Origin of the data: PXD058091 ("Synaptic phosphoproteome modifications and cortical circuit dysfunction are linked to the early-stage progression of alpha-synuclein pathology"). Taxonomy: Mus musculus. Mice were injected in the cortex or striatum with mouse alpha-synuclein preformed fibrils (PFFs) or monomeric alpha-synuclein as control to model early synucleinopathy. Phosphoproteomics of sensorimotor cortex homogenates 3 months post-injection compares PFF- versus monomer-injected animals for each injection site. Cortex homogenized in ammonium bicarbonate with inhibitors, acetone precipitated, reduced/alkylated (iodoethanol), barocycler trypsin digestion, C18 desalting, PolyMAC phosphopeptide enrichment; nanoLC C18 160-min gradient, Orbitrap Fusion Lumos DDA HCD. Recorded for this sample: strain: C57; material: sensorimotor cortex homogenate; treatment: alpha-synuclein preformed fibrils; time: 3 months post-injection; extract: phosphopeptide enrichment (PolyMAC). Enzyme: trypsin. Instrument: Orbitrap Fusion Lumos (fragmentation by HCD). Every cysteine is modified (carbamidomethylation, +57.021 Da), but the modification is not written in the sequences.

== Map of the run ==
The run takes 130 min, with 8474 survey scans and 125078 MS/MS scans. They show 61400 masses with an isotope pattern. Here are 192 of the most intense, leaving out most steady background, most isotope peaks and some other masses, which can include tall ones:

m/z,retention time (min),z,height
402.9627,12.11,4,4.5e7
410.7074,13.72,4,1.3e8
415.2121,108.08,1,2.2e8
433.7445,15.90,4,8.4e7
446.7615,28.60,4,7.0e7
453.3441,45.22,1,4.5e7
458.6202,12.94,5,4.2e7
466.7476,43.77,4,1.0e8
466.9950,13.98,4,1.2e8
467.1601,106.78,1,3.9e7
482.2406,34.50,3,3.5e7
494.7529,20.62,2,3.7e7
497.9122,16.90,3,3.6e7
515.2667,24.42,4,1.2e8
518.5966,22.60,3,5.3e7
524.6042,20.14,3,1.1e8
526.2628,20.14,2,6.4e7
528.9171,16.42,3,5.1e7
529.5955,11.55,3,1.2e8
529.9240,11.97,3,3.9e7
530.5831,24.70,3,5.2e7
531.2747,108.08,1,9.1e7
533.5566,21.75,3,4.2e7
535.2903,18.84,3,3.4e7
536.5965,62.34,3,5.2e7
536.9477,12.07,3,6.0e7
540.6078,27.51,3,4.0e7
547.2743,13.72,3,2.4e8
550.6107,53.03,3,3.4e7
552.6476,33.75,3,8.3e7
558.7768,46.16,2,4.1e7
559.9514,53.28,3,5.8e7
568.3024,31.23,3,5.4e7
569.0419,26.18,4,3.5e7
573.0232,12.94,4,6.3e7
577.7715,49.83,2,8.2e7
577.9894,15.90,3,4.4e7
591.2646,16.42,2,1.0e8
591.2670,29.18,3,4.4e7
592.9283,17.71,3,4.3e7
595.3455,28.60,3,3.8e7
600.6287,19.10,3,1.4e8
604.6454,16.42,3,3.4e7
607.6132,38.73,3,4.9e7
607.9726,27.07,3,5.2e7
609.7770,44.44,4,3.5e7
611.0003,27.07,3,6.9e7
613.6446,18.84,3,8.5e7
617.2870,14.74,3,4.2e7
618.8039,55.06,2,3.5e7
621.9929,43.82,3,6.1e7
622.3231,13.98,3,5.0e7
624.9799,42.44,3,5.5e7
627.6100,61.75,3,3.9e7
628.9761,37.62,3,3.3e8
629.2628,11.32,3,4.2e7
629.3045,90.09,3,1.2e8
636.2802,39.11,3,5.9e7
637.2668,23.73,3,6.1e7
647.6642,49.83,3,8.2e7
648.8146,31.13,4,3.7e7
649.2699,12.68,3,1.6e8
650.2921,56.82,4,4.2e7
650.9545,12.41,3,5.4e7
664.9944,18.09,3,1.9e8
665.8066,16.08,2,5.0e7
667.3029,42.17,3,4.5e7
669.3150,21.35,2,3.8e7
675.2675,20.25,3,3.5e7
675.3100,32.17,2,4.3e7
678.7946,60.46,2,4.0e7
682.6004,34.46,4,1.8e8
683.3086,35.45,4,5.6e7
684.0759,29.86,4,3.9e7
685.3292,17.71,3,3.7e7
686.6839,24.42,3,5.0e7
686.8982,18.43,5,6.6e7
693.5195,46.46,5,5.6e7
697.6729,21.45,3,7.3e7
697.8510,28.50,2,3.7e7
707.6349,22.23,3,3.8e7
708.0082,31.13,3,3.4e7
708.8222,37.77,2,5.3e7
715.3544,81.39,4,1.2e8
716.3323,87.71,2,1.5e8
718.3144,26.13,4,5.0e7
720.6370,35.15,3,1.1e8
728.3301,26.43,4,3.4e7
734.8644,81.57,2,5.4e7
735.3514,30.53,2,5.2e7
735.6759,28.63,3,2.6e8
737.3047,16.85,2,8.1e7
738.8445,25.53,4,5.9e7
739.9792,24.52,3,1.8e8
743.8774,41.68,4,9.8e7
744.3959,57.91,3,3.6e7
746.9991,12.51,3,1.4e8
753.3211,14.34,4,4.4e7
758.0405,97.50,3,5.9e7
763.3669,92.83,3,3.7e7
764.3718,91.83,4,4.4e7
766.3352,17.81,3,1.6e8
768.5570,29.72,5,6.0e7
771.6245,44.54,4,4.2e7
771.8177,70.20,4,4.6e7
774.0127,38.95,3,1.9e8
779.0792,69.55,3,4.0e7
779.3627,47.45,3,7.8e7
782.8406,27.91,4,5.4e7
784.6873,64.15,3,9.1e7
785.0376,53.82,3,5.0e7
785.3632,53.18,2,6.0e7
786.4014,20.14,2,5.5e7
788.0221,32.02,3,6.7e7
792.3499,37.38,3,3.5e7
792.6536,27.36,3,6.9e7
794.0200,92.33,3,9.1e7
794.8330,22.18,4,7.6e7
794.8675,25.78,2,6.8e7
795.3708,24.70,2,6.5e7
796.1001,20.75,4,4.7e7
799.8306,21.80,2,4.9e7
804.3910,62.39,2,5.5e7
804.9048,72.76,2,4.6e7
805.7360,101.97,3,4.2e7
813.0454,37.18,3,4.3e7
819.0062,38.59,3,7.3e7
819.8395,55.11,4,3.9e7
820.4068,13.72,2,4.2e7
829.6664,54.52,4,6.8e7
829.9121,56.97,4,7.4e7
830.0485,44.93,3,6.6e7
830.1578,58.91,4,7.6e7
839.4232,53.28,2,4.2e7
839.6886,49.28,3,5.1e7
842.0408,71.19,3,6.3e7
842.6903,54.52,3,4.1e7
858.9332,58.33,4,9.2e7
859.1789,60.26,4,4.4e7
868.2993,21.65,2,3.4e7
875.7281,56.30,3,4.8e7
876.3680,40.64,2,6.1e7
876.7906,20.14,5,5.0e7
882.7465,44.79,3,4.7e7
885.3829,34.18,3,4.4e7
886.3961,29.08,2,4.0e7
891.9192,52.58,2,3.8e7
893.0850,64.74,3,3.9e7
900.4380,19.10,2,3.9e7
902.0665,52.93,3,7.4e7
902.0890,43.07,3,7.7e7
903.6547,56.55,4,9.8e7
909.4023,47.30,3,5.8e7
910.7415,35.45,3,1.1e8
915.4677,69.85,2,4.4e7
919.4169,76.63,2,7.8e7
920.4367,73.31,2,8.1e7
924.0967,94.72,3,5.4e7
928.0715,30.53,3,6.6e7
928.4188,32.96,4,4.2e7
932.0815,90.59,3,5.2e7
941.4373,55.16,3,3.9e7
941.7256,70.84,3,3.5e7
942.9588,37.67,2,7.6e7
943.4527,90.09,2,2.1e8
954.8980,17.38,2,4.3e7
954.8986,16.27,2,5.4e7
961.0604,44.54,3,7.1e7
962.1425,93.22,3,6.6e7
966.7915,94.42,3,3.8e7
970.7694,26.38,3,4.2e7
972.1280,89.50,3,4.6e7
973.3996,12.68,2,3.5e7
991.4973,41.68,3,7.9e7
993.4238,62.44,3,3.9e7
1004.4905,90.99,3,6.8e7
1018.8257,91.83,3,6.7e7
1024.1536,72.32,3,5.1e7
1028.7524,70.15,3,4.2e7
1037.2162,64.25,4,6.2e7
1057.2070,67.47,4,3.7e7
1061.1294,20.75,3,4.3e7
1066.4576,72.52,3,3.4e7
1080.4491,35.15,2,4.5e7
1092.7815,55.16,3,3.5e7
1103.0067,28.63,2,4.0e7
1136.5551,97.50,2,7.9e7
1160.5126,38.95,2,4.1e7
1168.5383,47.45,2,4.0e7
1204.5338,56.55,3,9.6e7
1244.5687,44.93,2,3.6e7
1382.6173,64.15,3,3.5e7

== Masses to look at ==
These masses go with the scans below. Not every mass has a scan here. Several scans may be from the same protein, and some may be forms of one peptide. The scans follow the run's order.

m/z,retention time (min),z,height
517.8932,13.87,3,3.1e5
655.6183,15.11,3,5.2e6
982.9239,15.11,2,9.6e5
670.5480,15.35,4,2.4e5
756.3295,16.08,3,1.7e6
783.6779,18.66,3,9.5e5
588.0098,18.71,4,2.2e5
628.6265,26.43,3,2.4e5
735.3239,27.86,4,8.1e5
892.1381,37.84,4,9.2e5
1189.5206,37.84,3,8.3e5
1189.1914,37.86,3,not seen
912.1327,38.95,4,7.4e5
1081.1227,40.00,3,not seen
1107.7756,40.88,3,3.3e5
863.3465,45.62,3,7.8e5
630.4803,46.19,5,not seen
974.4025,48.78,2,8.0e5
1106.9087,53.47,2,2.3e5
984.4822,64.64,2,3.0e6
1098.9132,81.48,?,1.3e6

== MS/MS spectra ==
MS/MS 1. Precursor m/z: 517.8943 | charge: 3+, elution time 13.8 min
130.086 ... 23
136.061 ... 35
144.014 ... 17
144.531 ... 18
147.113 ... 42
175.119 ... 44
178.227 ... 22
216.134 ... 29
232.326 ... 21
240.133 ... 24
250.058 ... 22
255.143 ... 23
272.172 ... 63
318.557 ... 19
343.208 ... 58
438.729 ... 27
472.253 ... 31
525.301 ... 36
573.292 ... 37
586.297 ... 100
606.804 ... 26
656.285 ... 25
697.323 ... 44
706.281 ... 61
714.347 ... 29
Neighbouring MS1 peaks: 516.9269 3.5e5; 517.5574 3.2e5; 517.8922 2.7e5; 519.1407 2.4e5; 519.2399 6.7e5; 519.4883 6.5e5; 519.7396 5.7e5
Sequences that fit:
#1 AGSS[Phospho]PTQGAQNEAPR via the M+1 peak	60%
#2 AGSSPT[Phospho]QGAQNEAPR via the M+1 peak	15%
#3 AGS[Phospho]SPTQGAQNEAPR via the M+1 peak	10%
The peaks do not settle the modification site.
Assigned peaks for the first candidate: y1 at 175.12, y2-NH3 at 255.14, y2 at 272.17, y3 at 343.21, y4 at 472.25, y5 at 586.30, y6-NH3 at 697.32, y6 at 714.35

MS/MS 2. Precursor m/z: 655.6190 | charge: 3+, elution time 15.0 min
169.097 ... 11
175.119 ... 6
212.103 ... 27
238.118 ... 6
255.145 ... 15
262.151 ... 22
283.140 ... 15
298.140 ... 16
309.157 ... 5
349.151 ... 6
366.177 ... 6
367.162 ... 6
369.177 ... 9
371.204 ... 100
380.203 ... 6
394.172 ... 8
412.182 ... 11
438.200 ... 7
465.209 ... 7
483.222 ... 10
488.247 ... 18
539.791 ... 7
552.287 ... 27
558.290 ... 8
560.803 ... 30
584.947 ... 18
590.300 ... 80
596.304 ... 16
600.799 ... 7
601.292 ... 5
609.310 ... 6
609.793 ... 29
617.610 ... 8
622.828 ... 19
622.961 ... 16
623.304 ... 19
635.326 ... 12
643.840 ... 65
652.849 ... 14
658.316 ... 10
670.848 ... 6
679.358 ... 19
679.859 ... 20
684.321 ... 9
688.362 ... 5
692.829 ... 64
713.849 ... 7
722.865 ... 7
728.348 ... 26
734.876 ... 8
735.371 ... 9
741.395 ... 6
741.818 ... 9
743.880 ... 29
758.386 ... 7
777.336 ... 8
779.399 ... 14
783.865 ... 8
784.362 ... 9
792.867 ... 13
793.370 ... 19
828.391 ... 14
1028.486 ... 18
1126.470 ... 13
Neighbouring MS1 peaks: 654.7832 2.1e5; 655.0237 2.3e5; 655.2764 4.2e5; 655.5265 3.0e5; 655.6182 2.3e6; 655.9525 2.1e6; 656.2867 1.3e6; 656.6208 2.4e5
Sequences that fit:
#1 GGPAEAPS[Phospho]PRGS[Phospho]PRPESR	99%
Assigned peaks: internal PA at 169.10, y1 at 175.12, b3 at 212.10, a4 at 255.15, y2 at 262.15, b4 at 283.14, internal PAE at 298.14, internal PAEA at 369.18, y6++ at 371.20, b5-H2O at 394.17, b5 at 412.18, b6-H2O at 465.21, b6 at 483.22, y4 at 488.25, y10-H3PO4++ at 560.80, y10++ at 609.79, parent-H3PO4+++ at 622.96, y12-H3PO4++ at 692.83, y13-H3PO4++ at 728.35, y6 at 741.40, y12++ at 741.82, y13++ at 777.34, y14-H3PO4++ at 792.87, y14-H3PO4++ M+1 at 793.37, y15-H3PO4++ at 828.39, b12-H3PO4 at 1126.47

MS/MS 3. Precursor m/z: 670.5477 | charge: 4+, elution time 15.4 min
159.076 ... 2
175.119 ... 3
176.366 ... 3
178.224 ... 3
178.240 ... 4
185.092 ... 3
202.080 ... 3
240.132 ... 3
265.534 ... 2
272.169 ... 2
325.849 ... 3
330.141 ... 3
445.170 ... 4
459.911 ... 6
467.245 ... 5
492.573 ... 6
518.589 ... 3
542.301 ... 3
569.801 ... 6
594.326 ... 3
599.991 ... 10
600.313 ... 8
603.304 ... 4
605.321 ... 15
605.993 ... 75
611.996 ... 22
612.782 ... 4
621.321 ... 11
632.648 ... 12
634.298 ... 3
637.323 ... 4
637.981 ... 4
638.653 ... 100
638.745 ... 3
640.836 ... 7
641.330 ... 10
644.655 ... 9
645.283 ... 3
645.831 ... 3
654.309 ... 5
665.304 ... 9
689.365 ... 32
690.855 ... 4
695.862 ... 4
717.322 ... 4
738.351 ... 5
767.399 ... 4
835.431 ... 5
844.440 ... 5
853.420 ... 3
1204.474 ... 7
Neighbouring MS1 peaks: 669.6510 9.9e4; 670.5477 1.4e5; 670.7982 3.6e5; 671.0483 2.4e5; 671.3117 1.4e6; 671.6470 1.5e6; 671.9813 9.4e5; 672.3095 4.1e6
Sequences that fit:
#1 SGGQDKGSQEDDPAASQRPPSNS[Phospho]GVK	45%
#2 SGGQDKGSQEDDPAASQRPPS[Phospho]NSGVK	35%
#3 SGGQDKGSQEDDPAAS[Phospho]QRPPSNSGVK	10%
The peaks do not settle the modification site.
Assigned peaks for the first candidate: b3 at 202.08, b4 at 330.14, b5 at 445.17, y14+++ at 492.57, y11-H3PO4++ at 569.80, y12-H3PO4++ at 605.32, y13-H3PO4++ at 640.84, y12++ at 654.31, y14-H3PO4++ at 689.37, b8 at 717.32, y14++ at 738.35, y8-H3PO4 at 767.40, b12 at 1204.47

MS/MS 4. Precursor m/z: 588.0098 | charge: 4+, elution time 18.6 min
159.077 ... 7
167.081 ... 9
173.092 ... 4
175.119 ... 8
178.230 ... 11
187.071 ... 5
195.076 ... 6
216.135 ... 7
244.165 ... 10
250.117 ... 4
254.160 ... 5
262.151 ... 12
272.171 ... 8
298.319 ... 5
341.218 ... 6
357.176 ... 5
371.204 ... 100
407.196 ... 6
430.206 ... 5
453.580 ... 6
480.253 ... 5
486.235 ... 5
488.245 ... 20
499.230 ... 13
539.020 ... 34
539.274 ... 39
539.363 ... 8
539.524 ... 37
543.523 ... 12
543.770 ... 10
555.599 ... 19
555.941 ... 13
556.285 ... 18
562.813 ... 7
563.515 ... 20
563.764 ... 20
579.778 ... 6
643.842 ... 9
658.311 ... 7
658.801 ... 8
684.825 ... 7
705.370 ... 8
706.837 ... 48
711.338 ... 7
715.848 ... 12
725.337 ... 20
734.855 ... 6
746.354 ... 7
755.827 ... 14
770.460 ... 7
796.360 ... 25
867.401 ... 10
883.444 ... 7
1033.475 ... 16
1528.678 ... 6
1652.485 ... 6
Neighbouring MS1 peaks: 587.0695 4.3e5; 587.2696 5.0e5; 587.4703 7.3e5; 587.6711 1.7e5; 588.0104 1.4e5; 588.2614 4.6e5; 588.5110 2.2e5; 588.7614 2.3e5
Compared with scan 2, this peptide measures about 384.17 Da heavier. Recurring here: that scan's y1, y2, y4 and y6++. Shifted by that mass: that scan's b5 to 796.36 (b8 here), b6 to 867.40 (b9 here).
Sequences that fit:
#1 [Acetyl]-ADRGGPAEAPS[Phospho]PRGS[Phospho]PRPESR	90%
Assigned peaks: y1 at 175.12, b5++ at 250.12, y2 at 262.15, y6++ at 371.20, y4 at 488.25, b5 at 499.23, parent-H3PO4++++ at 563.52, parent-H3PO4++++ M+1 at 563.76, b15-H3PO4++ at 755.83, b8 at 796.36, b9 at 867.40, b11-H3PO4 at 1033.48

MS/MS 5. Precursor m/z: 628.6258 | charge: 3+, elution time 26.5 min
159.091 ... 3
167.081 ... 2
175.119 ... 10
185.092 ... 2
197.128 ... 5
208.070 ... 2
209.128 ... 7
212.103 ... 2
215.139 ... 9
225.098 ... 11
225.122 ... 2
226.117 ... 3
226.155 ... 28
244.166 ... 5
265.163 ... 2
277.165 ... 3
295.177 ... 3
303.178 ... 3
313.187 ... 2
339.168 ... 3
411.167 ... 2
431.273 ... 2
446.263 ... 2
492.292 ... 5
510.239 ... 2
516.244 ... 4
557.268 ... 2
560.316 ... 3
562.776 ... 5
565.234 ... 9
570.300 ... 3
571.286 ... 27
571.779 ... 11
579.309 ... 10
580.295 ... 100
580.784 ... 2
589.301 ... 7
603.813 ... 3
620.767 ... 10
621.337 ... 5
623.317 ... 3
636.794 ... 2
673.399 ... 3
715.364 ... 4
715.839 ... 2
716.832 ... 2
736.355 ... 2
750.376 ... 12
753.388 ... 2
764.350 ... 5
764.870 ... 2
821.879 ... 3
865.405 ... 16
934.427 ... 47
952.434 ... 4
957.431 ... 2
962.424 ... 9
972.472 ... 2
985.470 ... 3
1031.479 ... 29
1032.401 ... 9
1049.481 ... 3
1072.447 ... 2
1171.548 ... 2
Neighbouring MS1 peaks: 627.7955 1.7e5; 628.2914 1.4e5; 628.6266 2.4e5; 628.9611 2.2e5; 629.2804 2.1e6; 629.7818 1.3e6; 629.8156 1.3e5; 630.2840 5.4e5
Sequences that fit:
#1 EINPSATVDSTETKS[Phospho]PK	85%
#2 something else	15%
Assigned peaks: a2 at 215.14, b2-H2O at 225.12, y2-H2O at 226.16, y2 at 244.17, y3-H3PO4 at 313.19, b3-H2O at 339.17, y3 at 411.17, y12-H3PO4++ at 623.32, y11++ at 636.79, y14-H3PO4++ at 715.36, y14++ at 764.35, y8 at 957.43, y9 at 1072.45

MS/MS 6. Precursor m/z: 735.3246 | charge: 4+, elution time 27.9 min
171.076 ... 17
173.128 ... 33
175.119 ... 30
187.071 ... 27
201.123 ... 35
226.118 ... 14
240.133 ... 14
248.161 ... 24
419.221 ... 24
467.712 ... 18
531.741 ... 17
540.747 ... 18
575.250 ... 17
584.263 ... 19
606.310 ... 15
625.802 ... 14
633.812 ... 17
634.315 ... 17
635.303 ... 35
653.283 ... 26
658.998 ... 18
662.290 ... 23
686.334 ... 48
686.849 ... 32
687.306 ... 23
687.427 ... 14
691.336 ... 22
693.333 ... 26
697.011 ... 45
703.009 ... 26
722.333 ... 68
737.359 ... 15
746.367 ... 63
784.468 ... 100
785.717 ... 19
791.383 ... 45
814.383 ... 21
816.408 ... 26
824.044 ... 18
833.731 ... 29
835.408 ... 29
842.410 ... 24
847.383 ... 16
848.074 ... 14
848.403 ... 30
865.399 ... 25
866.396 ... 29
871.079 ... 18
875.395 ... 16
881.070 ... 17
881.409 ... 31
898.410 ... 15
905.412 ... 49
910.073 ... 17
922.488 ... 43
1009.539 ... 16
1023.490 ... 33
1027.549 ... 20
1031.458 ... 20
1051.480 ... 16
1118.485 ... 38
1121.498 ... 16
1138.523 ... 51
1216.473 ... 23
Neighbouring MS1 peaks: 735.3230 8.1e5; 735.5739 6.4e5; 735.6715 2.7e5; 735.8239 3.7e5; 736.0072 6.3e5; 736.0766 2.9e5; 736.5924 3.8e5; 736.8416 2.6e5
Sequences that fit:
#1 LSTS[Phospho]PATRDEAAS[Phospho]PGAKDTSLSSEGNTK	70%
#2 LST[Phospho]SPATRDEAAS[Phospho]PGAKDTSLSSEGNTK	5%
#3 LSTSPAT[Phospho]RDEAAS[Phospho]PGAKDTSLSSEGNTK	5%
#4 something else	20%
The peaks do not settle the modification site.
Assigned peaks for the first candidate: a2 at 173.13, b2 at 201.12, internal PGA at 226.12, y2 at 248.16, y4 at 419.22, y12++ at 633.81, y12++ M+1 at 634.32, y6 at 635.30, y7 at 722.33, y15-H2O++ at 737.36, y15++ at 746.37, y17-H3PO4++ at 816.41, y24+++ at 824.04, y8 at 835.41, y17++ at 865.40, y9-NH3 at 905.41, y10 at 1023.49, y11-NH3 at 1121.50, y11 at 1138.52

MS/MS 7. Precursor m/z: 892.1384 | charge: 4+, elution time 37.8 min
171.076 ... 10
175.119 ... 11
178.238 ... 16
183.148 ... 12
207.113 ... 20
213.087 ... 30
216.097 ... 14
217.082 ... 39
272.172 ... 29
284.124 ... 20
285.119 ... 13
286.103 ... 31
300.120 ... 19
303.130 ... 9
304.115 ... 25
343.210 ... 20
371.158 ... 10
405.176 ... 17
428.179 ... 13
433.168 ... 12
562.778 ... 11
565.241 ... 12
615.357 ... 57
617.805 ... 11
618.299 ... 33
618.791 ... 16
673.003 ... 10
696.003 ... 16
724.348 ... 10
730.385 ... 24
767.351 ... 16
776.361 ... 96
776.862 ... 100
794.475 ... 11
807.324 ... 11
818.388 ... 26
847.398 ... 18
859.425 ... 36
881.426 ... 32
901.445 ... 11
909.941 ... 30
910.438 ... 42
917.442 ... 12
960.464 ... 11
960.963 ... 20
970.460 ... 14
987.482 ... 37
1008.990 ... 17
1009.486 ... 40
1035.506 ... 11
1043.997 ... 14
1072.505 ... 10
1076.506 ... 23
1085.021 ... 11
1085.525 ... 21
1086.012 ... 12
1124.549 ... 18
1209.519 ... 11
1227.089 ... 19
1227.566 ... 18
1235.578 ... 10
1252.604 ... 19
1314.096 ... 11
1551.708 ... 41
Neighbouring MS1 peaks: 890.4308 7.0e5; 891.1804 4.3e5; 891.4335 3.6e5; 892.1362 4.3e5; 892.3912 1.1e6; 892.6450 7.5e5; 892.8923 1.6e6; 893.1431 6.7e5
Sequences that fit:
#1 TDSFSNTASS[Phospho]PDATSPTGPLPSDQHQEDSGKAPR	40%
#2 TDSFSNTASSPDATS[Phospho]PTGPLPSDQHQEDSGKAPR	20%
#3 TDSFSNTAS[Phospho]SPDATSPTGPLPSDQHQEDSGKAPR	10%
#4 TDSFSNT[Phospho]ASSPDATSPTGPLPSDQHQEDSGKAPR	5%
#5 something else	25%
The peaks do not settle the modification site.
Assigned peaks for the first candidate: y1 at 175.12, internal PD at 213.09, internal NT at 216.10, b2 at 217.08, y2 at 272.17, internal PDA at 284.12, internal SNT-H2O at 285.12, b3-H2O at 286.10, internal PSD at 300.12, internal SNT at 303.13, b3 at 304.12, y3 at 343.21, internal PSDQ at 428.18, b4-H2O at 433.17, y10++ at 562.78, internal PSDQH at 565.24, y6 at 615.36, y11-H2O++ at 617.81, y11-NH3++ at 618.30, y19+++ at 673.00, y7 at 730.39, y14-H2O++ at 767.35, y14++ at 776.36, y14++ M+1 at 776.86, b8-NH3 at 807.32, y8 at 859.43, y16++ at 881.43, y17++ at 909.94, y17++ M+1 at 910.44, y18++ at 960.46, y18++ M+1 at 960.96, y9-NH3 at 970.46, y9 at 987.48, y19++ at 1008.99, y19++ M+1 at 1009.49, y20-NH3++ at 1044.00, y10 at 1124.55, y11-NH3 at 1235.58, y11 at 1252.60, y14 at 1551.71

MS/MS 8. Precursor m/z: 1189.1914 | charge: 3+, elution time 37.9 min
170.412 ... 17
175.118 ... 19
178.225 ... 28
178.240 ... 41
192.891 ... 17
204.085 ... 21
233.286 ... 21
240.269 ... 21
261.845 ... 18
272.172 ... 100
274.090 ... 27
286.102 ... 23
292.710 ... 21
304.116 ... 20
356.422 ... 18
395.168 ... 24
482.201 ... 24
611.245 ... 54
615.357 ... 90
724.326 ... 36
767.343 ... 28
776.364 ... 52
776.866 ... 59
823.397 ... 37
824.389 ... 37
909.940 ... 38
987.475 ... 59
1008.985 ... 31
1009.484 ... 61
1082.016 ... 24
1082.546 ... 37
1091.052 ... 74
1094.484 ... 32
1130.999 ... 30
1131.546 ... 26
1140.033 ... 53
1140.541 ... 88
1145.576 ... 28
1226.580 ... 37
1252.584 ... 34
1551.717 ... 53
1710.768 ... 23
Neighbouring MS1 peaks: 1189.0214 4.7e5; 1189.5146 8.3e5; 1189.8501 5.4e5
Sequences that fit:
#1 TDSFSNTASSPDATS[Phospho]PTGPLPSDQHQEDSGKAPR	35%
#2 TDSFSNTASS[Phospho]PDATSPTGPLPSDQHQEDSGKAPR	25%
#3 TDSFSNTAS[Phospho]SPDATSPTGPLPSDQHQEDSGKAPR	10%
#4 TDSFSNTASSPDAT[Phospho]SPTGPLPSDQHQEDSGKAPR	5%
#5 something else	25%
The peaks do not settle the modification site.
Assigned peaks for the first candidate: y1 at 175.12, y2 at 272.17, b3-H2O at 286.10, b3 at 304.12, internal HQE at 395.17, y6 at 615.36, y14-H2O++ at 767.34, y14++ at 776.36, y14++ M+1 at 776.87, y15-NH3++ at 824.39, y17++ at 909.94, y9 at 987.48, y19++ at 1008.99, y19++ M+1 at 1009.48, y11 at 1252.58, y14 at 1551.72

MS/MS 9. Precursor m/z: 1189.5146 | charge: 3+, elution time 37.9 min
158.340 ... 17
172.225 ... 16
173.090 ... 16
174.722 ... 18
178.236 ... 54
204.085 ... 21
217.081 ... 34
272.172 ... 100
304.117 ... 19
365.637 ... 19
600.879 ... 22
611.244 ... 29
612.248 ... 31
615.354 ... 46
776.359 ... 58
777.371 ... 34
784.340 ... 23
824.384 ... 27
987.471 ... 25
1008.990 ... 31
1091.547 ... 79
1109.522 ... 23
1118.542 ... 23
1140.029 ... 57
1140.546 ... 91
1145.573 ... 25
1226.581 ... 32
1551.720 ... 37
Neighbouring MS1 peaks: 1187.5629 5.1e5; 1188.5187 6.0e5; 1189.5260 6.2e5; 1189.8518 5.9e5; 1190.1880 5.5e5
Sequences that fit:
#1 TDSFSNTASSPDATS[Phospho]PTGPLPSDQHQEDSGKAPR via the M+1 peak	20%
#2 TDSFSNTASS[Phospho]PDATSPTGPLPSDQHQEDSGKAPR via the M+1 peak	15%
#3 TDSFSNTAS[Phospho]SPDATSPTGPLPSDQHQEDSGKAPR via the M+1 peak	5%
#4 something else	60%
The peaks do not settle the modification site.
Assigned peaks for the first candidate: b2 at 217.08, y2 at 272.17, b3 at 304.12, y6 at 615.35, y14++ at 776.36, y15-NH3++ at 824.38, y9 at 987.47, y19++ at 1008.99, y14 at 1551.72

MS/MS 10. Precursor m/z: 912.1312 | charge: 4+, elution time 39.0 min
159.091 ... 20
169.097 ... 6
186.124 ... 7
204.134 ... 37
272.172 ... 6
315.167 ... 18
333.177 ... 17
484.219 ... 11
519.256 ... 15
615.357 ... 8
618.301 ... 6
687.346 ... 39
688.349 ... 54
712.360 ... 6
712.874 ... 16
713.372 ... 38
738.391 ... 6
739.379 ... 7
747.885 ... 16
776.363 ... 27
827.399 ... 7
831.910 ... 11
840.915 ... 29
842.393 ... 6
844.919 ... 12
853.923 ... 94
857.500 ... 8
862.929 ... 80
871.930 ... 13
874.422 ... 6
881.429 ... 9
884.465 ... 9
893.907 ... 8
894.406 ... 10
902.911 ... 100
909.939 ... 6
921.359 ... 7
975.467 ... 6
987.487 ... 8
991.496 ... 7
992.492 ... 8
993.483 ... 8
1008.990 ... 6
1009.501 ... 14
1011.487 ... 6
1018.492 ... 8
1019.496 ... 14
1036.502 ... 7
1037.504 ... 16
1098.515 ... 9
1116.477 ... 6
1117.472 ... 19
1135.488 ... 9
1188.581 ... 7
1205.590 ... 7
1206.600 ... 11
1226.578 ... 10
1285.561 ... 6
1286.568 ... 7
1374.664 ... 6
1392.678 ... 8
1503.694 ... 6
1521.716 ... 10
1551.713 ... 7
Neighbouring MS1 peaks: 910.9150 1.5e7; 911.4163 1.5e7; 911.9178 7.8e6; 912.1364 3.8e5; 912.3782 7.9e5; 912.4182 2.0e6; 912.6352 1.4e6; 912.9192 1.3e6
Sequences that fit: unassigned

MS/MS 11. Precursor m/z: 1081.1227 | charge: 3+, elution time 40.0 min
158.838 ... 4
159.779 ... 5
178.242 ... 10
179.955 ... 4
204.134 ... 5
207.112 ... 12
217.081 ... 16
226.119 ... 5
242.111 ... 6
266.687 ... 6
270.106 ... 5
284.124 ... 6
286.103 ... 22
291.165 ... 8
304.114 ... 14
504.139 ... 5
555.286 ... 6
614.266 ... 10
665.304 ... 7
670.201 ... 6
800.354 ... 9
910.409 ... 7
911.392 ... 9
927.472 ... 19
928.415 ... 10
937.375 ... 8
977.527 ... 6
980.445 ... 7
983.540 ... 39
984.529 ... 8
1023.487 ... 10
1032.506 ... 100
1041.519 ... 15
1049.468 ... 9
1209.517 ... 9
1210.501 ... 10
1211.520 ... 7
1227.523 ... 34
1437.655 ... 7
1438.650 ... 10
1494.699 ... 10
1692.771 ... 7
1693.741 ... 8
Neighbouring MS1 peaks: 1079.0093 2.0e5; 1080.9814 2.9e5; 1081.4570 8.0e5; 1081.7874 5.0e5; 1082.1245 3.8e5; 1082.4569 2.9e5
Sequences that fit:
#1 TDSFSNTASS[Phospho]PDATSPTGPLPSDQHQEDSGK	35%
#2 TDSFSNTASSPDATS[Phospho]PTGPLPSDQHQEDSGK	25%
#3 TDSFSNTAS[Phospho]SPDATSPTGPLPSDQHQEDSGK	10%
#4 TDSFSNT[Phospho]ASSPDATSPTGPLPSDQHQEDSGK	10%
#5 something else	20%
The peaks do not settle the modification site.
Assigned peaks for the first candidate: y2 at 204.13, b2 at 217.08, internal PDA at 284.12, b3-H2O at 286.10, y3 at 291.17, b3 at 304.11, y11++ at 614.27, y7 at 800.35, y8-H2O at 910.41, b9 at 911.39, y8 at 928.42, y23++ at 1209.52, y11-NH3 at 1210.50, y11 at 1227.52, y13 at 1437.66, y13 M+1 at 1438.65, y14 at 1494.70, y16 at 1692.77

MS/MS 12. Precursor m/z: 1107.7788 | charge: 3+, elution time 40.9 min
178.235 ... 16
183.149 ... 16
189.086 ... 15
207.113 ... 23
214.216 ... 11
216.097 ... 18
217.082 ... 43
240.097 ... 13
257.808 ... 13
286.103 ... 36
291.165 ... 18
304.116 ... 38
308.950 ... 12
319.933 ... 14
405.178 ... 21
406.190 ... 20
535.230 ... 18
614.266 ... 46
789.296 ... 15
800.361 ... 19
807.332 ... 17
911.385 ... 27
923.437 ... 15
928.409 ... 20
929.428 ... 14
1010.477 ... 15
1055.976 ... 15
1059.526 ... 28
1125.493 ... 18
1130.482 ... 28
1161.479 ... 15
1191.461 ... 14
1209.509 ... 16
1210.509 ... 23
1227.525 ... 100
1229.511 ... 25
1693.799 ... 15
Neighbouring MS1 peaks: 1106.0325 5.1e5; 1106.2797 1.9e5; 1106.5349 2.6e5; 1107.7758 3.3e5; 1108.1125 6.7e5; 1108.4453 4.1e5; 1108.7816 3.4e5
Sequences that fit:
#1 TDSFSNTASS[Phospho]PDATS[Phospho]PTGPLPSDQHQEDSGK	10%
#2 TDSFS[Phospho]NTASSPDATS[Phospho]PTGPLPSDQHQEDSGK	10%
#3 TDSFSNTAS[Phospho]SPDATS[Phospho]PTGPLPSDQHQEDSGK	10%
#4 TDSFSNT[Phospho]ASSPDATS[Phospho]PTGPLPSDQHQEDSGK	10%
#5 something else	60%
The peaks do not settle the modification site.
Assigned peaks for the first candidate: a2 at 189.09, internal NT at 216.10, b2 at 217.08, b3-H2O at 286.10, y3 at 291.17, b3 at 304.12, y4 at 406.19, y5 at 535.23, y11++ at 614.27, y7 at 800.36, b9 at 911.39, y8 at 928.41, y10 at 1130.48, y11-H2O at 1209.51, y11-NH3 at 1210.51, y11 at 1227.53

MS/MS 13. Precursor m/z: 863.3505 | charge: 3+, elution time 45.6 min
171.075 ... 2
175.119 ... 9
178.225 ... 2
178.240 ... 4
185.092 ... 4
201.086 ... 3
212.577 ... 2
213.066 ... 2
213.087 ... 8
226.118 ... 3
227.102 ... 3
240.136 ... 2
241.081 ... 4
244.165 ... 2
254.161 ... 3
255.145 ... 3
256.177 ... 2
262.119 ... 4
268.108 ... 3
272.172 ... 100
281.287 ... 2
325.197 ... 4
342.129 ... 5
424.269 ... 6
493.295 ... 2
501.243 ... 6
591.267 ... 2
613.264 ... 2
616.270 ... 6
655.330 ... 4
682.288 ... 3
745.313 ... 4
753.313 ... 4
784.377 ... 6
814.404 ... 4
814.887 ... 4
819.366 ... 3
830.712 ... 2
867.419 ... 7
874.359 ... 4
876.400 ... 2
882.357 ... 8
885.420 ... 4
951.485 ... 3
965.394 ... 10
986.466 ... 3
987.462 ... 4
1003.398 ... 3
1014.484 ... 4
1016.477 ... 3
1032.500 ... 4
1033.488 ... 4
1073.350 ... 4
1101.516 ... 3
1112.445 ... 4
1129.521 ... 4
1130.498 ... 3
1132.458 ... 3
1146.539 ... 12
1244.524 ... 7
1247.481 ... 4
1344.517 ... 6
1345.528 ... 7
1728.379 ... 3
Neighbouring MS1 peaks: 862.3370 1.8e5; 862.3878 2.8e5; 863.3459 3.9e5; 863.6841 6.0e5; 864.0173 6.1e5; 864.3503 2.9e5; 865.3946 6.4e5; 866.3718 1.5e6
Sequences that fit:
#1 RVS[Phospho]VCAETFNPDEEEEDNDPR	99%
Assigned peaks: y1 at 175.12, internal PD-CO at 185.09, internal AE at 201.09, internal PD at 213.09, y2-H2O at 254.16, y2-NH3 at 255.15, b2 at 256.18, internal FN at 262.12, y2 at 272.17, b3-H3PO4 at 325.20, internal PDE at 342.13, b4-H3PO4 at 424.27, y4 at 501.24, y5 at 616.27, b6-H3PO4 at 655.33, y6 at 745.31, b6 at 753.31, b7-H3PO4 at 784.38, y7 at 874.36, b7 at 882.36, b8-H3PO4 at 885.42, b8-H2O at 965.39, y8 at 1003.40, b9-H3PO4 at 1032.50, b10-H3PO4 at 1146.54, b10 at 1244.52, y11 at 1344.52, y11 M+1 at 1345.53

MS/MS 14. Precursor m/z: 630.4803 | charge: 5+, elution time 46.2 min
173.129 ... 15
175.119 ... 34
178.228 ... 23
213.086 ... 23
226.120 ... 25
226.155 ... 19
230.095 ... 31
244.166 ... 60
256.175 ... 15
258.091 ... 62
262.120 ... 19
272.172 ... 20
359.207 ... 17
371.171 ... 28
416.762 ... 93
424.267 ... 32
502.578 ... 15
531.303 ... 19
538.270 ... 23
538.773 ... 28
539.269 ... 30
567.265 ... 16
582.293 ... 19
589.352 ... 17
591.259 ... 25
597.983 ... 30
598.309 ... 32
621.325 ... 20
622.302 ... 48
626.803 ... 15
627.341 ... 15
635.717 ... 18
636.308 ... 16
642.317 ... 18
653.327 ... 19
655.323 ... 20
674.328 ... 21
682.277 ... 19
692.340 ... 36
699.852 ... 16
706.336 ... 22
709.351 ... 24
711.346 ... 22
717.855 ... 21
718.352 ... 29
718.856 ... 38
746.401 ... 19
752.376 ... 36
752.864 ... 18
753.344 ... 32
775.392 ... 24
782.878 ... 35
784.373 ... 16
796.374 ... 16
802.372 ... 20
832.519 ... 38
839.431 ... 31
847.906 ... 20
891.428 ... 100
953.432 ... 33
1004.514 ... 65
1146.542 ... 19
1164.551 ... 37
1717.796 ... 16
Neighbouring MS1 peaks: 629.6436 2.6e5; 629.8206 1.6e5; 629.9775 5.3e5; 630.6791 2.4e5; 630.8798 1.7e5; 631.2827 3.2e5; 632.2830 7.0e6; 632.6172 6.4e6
Sequences that fit:
#1 RVS[Phospho]VCAETFNPDEEEEDNDPRVVHPK	90%
Assigned peaks: y2-H2O at 226.16, y2 at 244.17, b2 at 256.18, y7++ at 416.76, b4-H3PO4 at 424.27, y9++ at 531.30, b11-H3PO4++ at 622.30, y11++ at 653.33, b5 at 682.28, y12-NH3++ at 709.35, y12++ at 717.86, y12++ M+1 at 718.35, y12++ M+2 at 718.86, b7-H3PO4 at 784.37, y7 at 832.52, b10-H3PO4 at 1146.54

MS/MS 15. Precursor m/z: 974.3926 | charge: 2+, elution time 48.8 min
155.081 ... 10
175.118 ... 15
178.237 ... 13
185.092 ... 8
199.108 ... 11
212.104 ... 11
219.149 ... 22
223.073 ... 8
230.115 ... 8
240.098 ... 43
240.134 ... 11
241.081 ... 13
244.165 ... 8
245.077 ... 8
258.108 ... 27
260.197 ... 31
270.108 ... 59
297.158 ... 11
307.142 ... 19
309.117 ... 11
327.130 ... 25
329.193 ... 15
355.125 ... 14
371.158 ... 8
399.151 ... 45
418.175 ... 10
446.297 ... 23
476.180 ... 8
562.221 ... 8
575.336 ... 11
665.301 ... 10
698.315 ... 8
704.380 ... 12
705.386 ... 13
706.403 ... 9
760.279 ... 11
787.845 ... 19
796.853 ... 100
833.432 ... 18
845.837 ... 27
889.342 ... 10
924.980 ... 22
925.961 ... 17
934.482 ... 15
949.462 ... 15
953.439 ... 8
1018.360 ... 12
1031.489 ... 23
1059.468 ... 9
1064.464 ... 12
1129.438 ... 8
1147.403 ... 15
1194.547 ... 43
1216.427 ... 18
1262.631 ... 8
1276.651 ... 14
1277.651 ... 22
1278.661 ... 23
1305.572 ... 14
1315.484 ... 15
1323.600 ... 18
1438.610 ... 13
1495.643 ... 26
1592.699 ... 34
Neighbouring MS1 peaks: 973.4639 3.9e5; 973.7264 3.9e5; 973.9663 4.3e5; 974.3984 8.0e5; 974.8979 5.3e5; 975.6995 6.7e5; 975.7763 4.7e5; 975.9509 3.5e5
Sequences that fit:
#1 EQPGDEYS[Phospho]EEEESVLK	99%
Assigned peaks: internal PG at 155.08, a2 at 230.12, b2-H2O at 240.10, b2-NH3 at 241.08, internal DE at 245.08, b2 at 258.11, y2 at 260.20, internal PGD at 270.11, internal PGDE at 399.15, y4 at 446.30, y5 at 575.34, y6 at 704.38, y14-H3PO4++ at 796.85, y14++ at 845.84, y9-H3PO4 at 1031.49, y10-H3PO4 at 1194.55, y11-H3PO4 at 1323.60, y12-H3PO4 at 1438.61, y13-H3PO4 at 1495.64, y14-H3PO4 at 1592.70

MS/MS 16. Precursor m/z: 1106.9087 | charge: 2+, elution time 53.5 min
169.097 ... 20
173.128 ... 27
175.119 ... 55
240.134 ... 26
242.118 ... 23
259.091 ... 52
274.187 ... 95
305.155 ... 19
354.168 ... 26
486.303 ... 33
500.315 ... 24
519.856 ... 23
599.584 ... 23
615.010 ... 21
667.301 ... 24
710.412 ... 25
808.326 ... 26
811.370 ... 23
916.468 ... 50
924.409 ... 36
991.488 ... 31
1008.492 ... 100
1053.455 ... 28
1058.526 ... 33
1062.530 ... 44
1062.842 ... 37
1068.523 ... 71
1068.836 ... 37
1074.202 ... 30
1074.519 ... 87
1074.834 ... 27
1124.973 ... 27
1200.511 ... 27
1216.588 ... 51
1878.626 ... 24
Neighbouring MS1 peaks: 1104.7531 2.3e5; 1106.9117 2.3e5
Sequences that fit:
#1 EELEDDS[Phospho]DFEQEDYDVR	90%
Assigned peaks: y1 at 175.12, b2 at 259.09, y2 at 274.19, b3-H2O at 354.17, y5 at 667.30, y7 at 924.41, y8 at 1053.46, y9 at 1200.51

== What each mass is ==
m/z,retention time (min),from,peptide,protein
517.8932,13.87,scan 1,AGSS[Phospho]PTQGAQNEAPR via the M+1 peak (site uncertain),Tcf20
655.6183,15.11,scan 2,GGPAEAPS[Phospho]PRGS[Phospho]PRPESR,Tmem245
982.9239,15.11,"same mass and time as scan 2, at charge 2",GGPAEAPS[Phospho]PRGS[Phospho]PRPESR,Tmem245
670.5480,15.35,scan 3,SGGQDKGSQEDDPAASQRPPSNS[Phospho]GVK (site uncertain),Tcf20
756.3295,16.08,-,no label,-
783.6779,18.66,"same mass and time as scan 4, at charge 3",[Acetyl]-ADRGGPAEAPS[Phospho]PRGS[Phospho]PRPESR,Tmem245
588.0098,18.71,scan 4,[Acetyl]-ADRGGPAEAPS[Phospho]PRGS[Phospho]PRPESR,Tmem245
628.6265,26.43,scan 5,EINPSATVDSTETKS[Phospho]PK,Nek1
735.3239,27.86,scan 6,LSTS[Phospho]PATRDEAAS[Phospho]PGAKDTSLSSEGNTK (uncertain),"Tcf20, if the peptide is right"
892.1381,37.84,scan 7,TDSFSNTASS[Phospho]PDATSPTGPLPSDQHQEDSGKAPR (only a guess),"Arhgap25, if the peptide is right"
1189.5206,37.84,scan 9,TDSFSNTASSPDATS[Phospho]PTGPLPSDQHQEDSGKAPR via the M+1 peak (only a guess),"Arhgap25, if the peptide is right"
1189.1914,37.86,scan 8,TDSFSNTASSPDATS[Phospho]PTGPLPSDQHQEDSGKAPR (only a guess),"Arhgap25, if the peptide is right"
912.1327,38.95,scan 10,no label,-
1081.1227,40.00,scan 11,TDSFSNTASS[Phospho]PDATSPTGPLPSDQHQEDSGK (only a guess),"Arhgap25, if the peptide is right"
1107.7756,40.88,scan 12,TDSFSNTASS[Phospho]PDATS[Phospho]PTGPLPSDQHQEDSGK (only a guess),"Arhgap25, if the peptide is right"
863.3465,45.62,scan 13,RVS[Phospho]VCAETFNPDEEEEDNDPR,Prkar2a
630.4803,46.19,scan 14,RVS[Phospho]VCAETFNPDEEEEDNDPRVVHPK,Prkar2a
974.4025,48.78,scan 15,EQPGDEYS[Phospho]EEEESVLK,Nek1
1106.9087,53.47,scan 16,EELEDDS[Phospho]DFEQEDYDVR,Ctnna2
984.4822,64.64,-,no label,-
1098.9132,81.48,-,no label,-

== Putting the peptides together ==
- Scans 1 and 3: 2 peptides of Transcription factor 20 (Tcf20, Q9EPQ8). These scans cover residues 585-599 and 649-674 of its 1987 residues. Scan 6 may belong here too.
- Scans 2 and 4: 2 peptides of Transmembrane protein 245 (Tmem245, B1AZA5). These scans cover residues 2-22 of its 876 residues.
- Scans 5 and 15: 2 peptides of Serine/threonine-protein kinase Nek1 (Nek1, P51954). These scans cover residues 811-827 and 1064-1079 of its 1203 residues.
- Scans 13 and 14: 2 peptides of cAMP-dependent protein kinase type II-alpha regulatory subunit (Prkar2a, P12367). These scans cover residues 94-119 of its 401 residues.